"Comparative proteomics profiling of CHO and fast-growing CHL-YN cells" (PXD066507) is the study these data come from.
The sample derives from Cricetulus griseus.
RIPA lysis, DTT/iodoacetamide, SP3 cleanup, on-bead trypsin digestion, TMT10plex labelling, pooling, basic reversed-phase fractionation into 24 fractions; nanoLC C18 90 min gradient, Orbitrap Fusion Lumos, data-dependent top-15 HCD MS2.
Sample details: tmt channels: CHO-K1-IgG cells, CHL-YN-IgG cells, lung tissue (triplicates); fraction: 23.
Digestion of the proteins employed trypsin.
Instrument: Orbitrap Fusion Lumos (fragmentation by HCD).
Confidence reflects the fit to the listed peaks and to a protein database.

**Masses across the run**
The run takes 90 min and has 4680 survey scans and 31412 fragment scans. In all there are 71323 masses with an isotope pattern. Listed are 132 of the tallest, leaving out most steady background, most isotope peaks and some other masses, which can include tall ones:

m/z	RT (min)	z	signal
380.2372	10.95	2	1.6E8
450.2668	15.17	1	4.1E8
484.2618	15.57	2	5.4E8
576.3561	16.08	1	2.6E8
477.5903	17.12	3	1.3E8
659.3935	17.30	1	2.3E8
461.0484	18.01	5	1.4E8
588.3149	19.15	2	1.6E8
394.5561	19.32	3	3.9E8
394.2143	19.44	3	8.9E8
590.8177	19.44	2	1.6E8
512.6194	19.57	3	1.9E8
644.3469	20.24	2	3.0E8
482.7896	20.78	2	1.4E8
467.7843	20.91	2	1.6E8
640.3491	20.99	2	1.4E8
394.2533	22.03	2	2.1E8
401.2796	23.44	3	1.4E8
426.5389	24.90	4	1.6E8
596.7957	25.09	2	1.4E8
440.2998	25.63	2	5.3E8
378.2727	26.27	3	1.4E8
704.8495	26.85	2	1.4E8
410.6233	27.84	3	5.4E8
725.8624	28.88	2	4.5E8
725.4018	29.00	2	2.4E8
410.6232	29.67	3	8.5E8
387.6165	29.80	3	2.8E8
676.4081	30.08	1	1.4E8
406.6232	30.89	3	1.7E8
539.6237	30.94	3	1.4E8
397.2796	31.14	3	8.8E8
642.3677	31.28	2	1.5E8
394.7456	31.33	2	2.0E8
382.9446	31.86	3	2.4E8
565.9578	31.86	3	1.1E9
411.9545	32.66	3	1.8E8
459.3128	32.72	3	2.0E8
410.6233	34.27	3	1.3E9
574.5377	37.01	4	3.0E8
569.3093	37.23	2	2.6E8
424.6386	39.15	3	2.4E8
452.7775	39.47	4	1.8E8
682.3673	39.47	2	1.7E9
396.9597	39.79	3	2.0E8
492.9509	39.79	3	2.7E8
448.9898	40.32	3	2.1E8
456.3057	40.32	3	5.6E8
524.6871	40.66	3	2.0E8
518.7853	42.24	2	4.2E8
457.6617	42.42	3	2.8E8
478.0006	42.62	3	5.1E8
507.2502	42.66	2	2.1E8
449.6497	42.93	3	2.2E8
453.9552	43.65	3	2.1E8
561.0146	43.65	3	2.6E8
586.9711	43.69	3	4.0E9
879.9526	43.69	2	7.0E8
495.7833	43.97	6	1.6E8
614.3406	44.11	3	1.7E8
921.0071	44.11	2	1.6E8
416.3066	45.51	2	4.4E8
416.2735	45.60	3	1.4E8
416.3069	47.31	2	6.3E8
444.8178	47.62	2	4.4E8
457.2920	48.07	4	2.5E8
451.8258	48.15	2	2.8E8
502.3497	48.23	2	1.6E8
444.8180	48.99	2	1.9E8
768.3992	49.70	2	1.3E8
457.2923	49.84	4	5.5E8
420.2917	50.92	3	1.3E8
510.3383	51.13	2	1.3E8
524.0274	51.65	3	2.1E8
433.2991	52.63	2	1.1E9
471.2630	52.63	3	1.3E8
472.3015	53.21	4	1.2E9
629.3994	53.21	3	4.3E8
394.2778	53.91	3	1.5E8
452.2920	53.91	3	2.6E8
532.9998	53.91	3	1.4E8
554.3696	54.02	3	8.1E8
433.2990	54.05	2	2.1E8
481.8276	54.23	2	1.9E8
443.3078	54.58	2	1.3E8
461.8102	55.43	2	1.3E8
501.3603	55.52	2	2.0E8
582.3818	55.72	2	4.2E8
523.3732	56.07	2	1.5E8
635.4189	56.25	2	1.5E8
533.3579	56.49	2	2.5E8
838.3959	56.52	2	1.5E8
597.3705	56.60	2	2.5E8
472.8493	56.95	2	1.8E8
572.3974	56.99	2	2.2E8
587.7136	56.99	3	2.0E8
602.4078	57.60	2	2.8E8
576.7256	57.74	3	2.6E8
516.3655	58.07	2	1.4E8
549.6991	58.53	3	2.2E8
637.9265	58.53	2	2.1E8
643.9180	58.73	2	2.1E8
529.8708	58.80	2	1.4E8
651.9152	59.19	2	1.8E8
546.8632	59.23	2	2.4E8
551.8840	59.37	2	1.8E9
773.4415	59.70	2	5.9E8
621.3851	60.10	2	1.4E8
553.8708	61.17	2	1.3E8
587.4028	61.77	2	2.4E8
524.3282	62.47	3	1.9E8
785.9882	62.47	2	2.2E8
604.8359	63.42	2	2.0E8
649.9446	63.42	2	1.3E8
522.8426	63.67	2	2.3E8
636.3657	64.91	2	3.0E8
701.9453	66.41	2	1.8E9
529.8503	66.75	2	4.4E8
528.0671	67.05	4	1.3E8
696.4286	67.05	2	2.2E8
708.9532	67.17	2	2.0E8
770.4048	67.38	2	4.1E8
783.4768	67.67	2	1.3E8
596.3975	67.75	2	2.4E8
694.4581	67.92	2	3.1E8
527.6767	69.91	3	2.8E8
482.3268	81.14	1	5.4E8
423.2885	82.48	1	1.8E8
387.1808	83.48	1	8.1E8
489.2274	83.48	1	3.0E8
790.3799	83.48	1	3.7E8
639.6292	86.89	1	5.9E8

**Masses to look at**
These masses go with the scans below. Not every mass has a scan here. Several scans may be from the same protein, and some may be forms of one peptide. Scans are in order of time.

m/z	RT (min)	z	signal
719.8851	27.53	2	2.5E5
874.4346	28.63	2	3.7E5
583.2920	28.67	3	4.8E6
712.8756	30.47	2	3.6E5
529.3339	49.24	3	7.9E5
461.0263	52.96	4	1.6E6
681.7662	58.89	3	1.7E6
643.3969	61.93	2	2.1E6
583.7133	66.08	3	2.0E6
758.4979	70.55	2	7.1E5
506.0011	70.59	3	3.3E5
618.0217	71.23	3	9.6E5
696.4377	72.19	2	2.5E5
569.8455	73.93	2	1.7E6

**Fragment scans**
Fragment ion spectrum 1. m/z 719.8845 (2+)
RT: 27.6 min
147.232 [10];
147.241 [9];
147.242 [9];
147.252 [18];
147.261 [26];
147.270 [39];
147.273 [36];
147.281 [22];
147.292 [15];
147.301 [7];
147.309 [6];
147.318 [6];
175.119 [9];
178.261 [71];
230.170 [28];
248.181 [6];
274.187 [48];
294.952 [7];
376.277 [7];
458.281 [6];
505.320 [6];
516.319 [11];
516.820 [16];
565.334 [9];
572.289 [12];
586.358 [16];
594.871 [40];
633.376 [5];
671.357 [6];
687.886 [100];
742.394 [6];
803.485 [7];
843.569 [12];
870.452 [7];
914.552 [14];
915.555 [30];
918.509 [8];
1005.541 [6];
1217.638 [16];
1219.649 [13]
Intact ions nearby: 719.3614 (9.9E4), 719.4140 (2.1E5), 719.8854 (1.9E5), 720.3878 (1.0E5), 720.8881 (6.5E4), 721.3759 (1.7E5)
Sequence: (+229.16)-GM(+15.99)SDVAQEK(+229.16)
Conf.: fairly confident, 85%
Matched peaks: 687.886 (prec-CH4SO²⁺), 230.170 (whole tag), 572.289 (b4-CH4SO), 918.509 (y6), 870.452 (b7-CH4SO), 803.485 (y5), 376.277 (y1), 742.394 (b6-CH4SO), 1005.541 (y7), 505.320 (y2), 671.357 (b5-CH4SO), 633.376 (y3)

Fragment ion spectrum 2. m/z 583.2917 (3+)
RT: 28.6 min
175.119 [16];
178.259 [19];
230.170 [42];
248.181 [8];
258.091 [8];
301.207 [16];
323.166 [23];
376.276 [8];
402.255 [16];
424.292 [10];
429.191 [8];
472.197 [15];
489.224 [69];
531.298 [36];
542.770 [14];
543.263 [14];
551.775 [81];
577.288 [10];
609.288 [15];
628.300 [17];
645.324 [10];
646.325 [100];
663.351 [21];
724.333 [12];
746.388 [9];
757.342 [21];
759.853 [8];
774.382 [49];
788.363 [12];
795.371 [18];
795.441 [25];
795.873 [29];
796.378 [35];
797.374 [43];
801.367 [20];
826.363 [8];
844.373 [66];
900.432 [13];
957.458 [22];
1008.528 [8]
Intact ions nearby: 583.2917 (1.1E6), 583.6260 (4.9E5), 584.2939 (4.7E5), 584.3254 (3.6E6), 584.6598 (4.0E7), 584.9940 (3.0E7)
Sequence: (+229.16)-ATEDQLSERPC(+57.02)GR
Conf.: confident, 99%
Matched peaks: 646.325 (b4), 551.775 (y9²⁺), 489.224 (y4), 844.373 (y7-NH3), 774.382 (b5), 230.170 (whole tag), 531.298 (b3), 323.166 (y5²⁺), 628.300 (y5-NH3), 175.119 (y1), 301.207 (b1), 402.255 (b2), 609.288 (y10²⁺), 472.197 (y4-NH3), 542.770 (y9-H2O²⁺), 543.263 (y9-NH3²⁺), 724.333 (y12²⁺), 645.324 (y5), 577.288 (prec-H2O³⁺), 746.388 (a5), 258.091 (int PC(+57.02))

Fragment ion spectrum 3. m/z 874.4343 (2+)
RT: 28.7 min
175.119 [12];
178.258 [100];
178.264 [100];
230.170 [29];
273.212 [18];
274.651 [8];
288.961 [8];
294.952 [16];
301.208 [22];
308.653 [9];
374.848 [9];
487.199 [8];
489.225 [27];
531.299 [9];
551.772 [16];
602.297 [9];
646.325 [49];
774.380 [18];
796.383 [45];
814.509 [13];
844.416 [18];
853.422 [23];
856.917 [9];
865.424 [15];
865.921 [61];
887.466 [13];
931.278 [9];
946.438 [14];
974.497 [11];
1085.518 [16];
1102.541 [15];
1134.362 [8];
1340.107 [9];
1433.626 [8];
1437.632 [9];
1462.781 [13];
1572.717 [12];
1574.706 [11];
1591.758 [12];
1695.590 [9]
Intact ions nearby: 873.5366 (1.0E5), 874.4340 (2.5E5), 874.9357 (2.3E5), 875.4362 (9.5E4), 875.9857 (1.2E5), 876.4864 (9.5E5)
Same neutral mass as scan 2, at another charge and at about the same time. Shared peaks include scan 2's b1, b3, b4, b5, y1, y4 and y9²⁺.
Sequence: (+229.16)-ATEDQLSERPC(+57.02)GR
Conf.: confident, 98%
Matched peaks: 865.921 (prec-NH3²⁺), 646.325 (b4), 230.170 (whole tag), 489.225 (y4), 301.208 (b1), 273.212 (a1), 774.380 (b5), 551.772 (y9²⁺), 1085.518 (b8-H2O), 1102.541 (y9), 865.424 (prec-H2O²⁺), 887.466 (b6), 175.119 (y1), 974.497 (b7), 531.299 (b3)

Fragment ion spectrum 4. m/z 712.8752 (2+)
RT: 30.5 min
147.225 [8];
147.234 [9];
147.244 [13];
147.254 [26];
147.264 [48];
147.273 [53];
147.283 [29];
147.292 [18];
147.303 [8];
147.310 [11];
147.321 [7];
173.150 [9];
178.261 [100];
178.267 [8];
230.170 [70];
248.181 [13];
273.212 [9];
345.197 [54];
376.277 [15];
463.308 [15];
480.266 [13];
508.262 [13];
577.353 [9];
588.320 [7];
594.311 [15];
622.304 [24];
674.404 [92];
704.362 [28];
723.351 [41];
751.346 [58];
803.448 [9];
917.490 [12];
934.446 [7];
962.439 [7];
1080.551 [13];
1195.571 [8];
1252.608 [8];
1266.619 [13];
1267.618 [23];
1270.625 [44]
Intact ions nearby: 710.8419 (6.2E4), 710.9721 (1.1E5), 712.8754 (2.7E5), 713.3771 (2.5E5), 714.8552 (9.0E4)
Sequence: (+229.16)-DYNEPNSK(+229.16)
Conf.: confident, 99%
Matched peaks: 674.404 (y4), 230.170 (whole tag), 751.346 (b4), 345.197 (b1), 723.351 (a4), 704.362 (prec-NH3²⁺), 622.304 (b3), 594.311 (a3), 376.277 (y1), 463.308 (y2), 480.266 (a2), 508.262 (b2), 1080.551 (y7), 917.490 (y6), 803.448 (y5), 577.353 (y3), 962.439 (b6), 934.446 (a6)

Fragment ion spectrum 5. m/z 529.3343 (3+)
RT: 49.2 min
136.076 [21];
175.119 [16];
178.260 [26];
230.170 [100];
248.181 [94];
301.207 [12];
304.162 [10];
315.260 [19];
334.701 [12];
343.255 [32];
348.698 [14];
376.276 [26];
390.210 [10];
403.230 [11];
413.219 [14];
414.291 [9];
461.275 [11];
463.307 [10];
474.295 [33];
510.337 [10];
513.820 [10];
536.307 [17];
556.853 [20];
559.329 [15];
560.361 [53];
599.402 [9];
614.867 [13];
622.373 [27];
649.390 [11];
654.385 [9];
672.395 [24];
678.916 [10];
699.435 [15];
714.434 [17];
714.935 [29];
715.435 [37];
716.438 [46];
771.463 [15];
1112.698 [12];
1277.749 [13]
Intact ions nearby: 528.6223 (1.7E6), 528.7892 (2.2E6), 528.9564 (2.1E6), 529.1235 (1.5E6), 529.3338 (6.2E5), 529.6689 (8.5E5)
Sequence: (+229.16)-IMPTVVRPSK(+229.16)
Conf.: confident, 99%
Matched peaks: 230.170 (whole tag), 560.361 (y3), 474.295 (b2), 343.255 (b1), 622.373 (y9²⁺), 376.276 (y1), 672.395 (b4), 556.853 (y8²⁺), 315.260 (a1), 771.463 (b5), 699.435 (y4-NH3), 1112.698 (y8), 463.307 (y2), 513.820 (b7²⁺), 654.385 (b4-H2O)

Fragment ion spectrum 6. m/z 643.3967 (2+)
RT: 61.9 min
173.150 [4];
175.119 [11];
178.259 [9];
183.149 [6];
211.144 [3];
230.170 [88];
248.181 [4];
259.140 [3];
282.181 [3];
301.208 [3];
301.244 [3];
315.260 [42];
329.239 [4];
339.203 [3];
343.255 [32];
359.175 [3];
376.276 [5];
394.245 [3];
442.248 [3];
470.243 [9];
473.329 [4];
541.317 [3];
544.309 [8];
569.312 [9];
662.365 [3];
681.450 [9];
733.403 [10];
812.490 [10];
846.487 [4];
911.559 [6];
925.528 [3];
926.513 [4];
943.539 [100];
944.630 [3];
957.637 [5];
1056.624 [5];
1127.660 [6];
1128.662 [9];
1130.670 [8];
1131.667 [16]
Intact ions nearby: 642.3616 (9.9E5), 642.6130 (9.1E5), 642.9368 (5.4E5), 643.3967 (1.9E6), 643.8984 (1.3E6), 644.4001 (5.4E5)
Sequence: (+229.16)-IPIAGMVVTR
Conf.: confident, 99%
Matched peaks: 943.539 (y9), 230.170 (whole tag), 315.260 (a1), 343.255 (b1), 175.119 (y1), 812.490 (b6), 733.403 (y7), 681.450 (b5), 470.243 (int PIAGM), 569.312 (int PIAGMV), 183.149 (int PI-CO), 911.559 (b7), 846.487 (y8), 926.513 (y9-NH3), 259.140 (y2-NH3), 282.181 (int PIA), 339.203 (int PIAG), 662.365 (y6), 211.144 (int PI), 359.175 (int AGMV), 925.528 (y9-H2O)

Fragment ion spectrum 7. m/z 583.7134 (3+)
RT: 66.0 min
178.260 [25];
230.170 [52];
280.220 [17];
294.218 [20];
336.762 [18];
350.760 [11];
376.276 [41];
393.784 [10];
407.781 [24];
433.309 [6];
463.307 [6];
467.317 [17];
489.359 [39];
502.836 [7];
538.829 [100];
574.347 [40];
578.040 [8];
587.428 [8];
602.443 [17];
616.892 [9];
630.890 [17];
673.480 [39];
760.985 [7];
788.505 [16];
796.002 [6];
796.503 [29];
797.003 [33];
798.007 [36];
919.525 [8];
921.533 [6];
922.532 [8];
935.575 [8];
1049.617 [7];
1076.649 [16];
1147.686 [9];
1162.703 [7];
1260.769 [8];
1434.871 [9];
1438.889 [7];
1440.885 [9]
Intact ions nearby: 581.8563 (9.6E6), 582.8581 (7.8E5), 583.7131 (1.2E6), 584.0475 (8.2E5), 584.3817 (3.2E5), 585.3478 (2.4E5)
Sequence: (+229.16)-K(+229.16)INFDALLK(+229.16)
Conf.: confident, 99%
Matched peaks: 538.829 (b5²⁺), 230.170 (whole tag), 376.276 (y1), 574.347 (b6²⁺), 673.480 (y4), 489.359 (y2), 407.781 (b3²⁺), 294.218 (b1²⁺), 602.443 (y3), 630.890 (b7²⁺), 1076.649 (b5), 788.505 (y5), 350.760 (b2²⁺), 1147.686 (b6), 587.428 (b1), 935.575 (y6), 578.040 (prec-NH3³⁺), 1260.769 (b7), 1049.617 (y7), 1162.703 (y8)

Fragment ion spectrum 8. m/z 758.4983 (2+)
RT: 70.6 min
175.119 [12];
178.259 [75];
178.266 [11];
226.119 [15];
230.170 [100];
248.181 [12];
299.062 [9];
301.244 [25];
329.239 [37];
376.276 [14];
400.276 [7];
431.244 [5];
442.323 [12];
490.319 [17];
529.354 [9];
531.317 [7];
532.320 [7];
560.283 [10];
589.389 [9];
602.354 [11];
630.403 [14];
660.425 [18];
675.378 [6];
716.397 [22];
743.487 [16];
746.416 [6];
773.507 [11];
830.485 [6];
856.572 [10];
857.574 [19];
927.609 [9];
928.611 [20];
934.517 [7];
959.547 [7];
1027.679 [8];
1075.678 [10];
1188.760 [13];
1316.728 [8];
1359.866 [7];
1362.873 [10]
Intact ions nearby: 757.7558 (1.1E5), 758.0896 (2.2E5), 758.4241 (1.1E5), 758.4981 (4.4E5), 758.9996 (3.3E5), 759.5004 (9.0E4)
Sequence: (+229.16)-VLSTLLAVNK(+229.16)
Conf.: confident, 99%
Matched peaks: 230.170 (whole tag), 329.239 (b1), 301.244 (a1), 660.425 (y4), 490.319 (y2), 743.487 (b5), 630.403 (b4), 376.276 (y1), 442.323 (b2), 773.507 (y5), 856.572 (b6), 529.354 (b3), 927.609 (b7), 589.389 (y3)
Further peaks fit a co-eluting peptide: (+229.16)-VAMANIQPQMLVAGATSIAR (3+, m/z 757.76): 175.119 (y1), 400.276 (b2), 531.317 (b3), 602.354 (b4), 675.378 (y7), 716.397 (b5), 746.416 (y8)

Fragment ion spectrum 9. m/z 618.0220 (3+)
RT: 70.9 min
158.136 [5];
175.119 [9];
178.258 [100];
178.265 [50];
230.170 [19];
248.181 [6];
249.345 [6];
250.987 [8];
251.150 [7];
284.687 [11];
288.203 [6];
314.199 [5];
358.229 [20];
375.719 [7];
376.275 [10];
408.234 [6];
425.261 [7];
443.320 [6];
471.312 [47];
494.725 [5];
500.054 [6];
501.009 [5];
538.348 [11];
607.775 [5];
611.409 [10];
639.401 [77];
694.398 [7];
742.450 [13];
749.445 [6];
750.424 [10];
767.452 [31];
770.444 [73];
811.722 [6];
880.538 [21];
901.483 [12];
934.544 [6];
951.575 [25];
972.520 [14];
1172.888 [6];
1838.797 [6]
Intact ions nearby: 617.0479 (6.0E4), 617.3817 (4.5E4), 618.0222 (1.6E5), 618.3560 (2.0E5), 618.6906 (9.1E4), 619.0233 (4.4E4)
Sequence: (+229.16)-QLPAMMALQTLHLR
Conf.: confident, 99%
Matched peaks: 639.401 (b4), 770.444 (b5), 471.312 (b2), 767.452 (y6), 951.575 (y8), 880.538 (y7), 358.229 (b1), 230.170 (whole tag), 972.520 (b7), 742.450 (a5), 901.483 (b6), 538.348 (y4), 750.424 (y6-NH3), 611.409 (a4), 175.119 (y1), 425.261 (y3), 251.150 (int LH), 375.719 (y6-NH3²⁺), 934.544 (y8-NH3), 443.320 (a2), 288.203 (y2), 749.445 (y6-H2O), 408.234 (y3-NH3)

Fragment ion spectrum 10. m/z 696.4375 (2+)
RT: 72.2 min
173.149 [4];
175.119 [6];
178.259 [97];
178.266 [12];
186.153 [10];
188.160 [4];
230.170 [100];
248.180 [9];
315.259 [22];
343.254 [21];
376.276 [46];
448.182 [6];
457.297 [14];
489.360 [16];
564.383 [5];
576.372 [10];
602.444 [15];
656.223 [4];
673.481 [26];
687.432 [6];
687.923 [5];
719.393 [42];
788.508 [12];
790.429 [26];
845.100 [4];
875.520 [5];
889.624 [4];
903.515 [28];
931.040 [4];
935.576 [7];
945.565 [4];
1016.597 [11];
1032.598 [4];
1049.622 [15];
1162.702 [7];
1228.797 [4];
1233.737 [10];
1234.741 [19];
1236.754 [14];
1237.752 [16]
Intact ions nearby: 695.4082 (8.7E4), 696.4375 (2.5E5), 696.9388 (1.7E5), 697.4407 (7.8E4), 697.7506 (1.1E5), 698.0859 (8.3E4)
Against scan 7, this peptide measures about 357.26 Da lighter. Shared peaks include that scan's y1, y2, y3, y4, y5, y6 and y7. Moved by the same mass: scan 7's b5 to 719.393 (b4 here), b6 to 790.429 (b5 here), b7 to 903.515 (b6 here).
Sequence: (+229.16)-INFDALLK(+229.16)
Conf.: confident, 99%
Matched peaks: 230.170 (whole tag), 376.276 (y1), 719.393 (b4), 903.515 (b6), 673.481 (y4), 790.429 (b5), 315.259 (a1), 343.254 (b1), 489.360 (y2), 602.444 (y3), 1049.622 (y7), 457.297 (b2), 788.508 (y5), 1016.597 (b7), 576.372 (a3), 935.576 (y6), 687.432 (prec-H2O²⁺), 448.182 (int NFDA), 687.923 (prec-NH3²⁺), 875.520 (a6), 1032.598 (y7-NH3)

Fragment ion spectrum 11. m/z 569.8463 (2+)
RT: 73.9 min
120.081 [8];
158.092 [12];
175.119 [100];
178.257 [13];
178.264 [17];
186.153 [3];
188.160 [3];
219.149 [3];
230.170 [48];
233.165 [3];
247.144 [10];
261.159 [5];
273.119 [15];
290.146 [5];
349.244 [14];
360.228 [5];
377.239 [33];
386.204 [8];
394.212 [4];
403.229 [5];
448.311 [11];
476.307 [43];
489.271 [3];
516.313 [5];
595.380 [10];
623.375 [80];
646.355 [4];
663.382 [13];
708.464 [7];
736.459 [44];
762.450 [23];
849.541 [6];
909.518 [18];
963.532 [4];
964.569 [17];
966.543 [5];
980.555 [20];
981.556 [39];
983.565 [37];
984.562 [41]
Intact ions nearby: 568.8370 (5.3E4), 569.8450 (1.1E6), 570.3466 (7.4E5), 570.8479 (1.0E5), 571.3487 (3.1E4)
Sequence: (+229.16)-FVFLLDR
Conf.: confident, 99%
Matched peaks: 175.119 (y1), 623.375 (b3), 230.170 (whole tag), 736.459 (b4), 476.307 (b2), 377.239 (b1), 762.450 (y6), 964.569 (b6), 273.119 (y2-NH3), 349.244 (a1), 663.382 (y5), 158.092 (y1-NH3), 448.311 (a2), 595.380 (a3), 247.144 (int VF), 120.081 (immonium F), 386.204 (y3-NH3), 708.464 (a4), 849.541 (b5), 290.146 (y2), 403.229 (y3), 360.228 (int VFL), 261.159 (int FL), 516.313 (y4), 646.355 (y5-NH3), 489.271 (int FLLD), 219.149 (int VF-CO), 233.165 (int FL-CO)

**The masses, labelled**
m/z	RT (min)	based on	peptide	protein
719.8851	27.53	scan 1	(+229.16)-GM(+15.99)SDVAQEK(+229.16)	Flii
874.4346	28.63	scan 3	(+229.16)-ATEDQLSERPC(+57.02)GR	Rho guanine nucleotide exchange factor 6-like protein (A0A061HYN6)
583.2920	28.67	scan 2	(+229.16)-ATEDQLSERPC(+57.02)GR	Rho guanine nucleotide exchange factor 6-like protein (A0A061HYN6)
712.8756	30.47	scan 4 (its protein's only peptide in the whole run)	(+229.16)-DYNEPNSK(+229.16)	G2/M phase-specific E3 ubiquitin-protein ligase isoform 1 (A0A061I514) (rests on one peptide)
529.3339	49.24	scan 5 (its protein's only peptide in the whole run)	(+229.16)-IMPTVVRPSK(+229.16)	Atp13a3 (rests on one peptide)
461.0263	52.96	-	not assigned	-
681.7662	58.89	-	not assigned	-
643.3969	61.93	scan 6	(+229.16)-IPIAGMVVTR	Rho guanine nucleotide exchange factor 6-like protein (A0A061HYN6)
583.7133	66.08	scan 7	(+229.16)-K(+229.16)INFDALLK(+229.16)	Tmbim6
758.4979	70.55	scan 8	(+229.16)-VLSTLLAVNK(+229.16)	Rho guanine nucleotide exchange factor 6-like protein (A0A061HYN6)
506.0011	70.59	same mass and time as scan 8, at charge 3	(+229.16)-VLSTLLAVNK(+229.16)	Rho guanine nucleotide exchange factor 6-like protein (A0A061HYN6)
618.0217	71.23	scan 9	(+229.16)-QLPAMMALQTLHLR	Flii
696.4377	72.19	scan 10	(+229.16)-INFDALLK(+229.16)	Tmbim6
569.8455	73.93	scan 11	(+229.16)-FVFLLDR	Flii

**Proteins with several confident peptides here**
- Scans 1, 9 and 11: 3 peptides of Protein flightless-1 homolog (Flii, A0A9J7GCW7). These scans cover residues 193-206, 448-456 and 646-652 of its 1271 residues.
- Scans 2, 3, 6 and 8: 3 peptides of Rho guanine nucleotide exchange factor 6-like protein (H671_xg19914, A0A061HYN6). These scans cover residues 122-144 and 519-528 of its 795 residues.
- Scans 7 and 10: 2 peptides of Bax inhibitor 1 (Tmbim6, G3IFT0). These scans cover residues 7-15 of its 237 residues.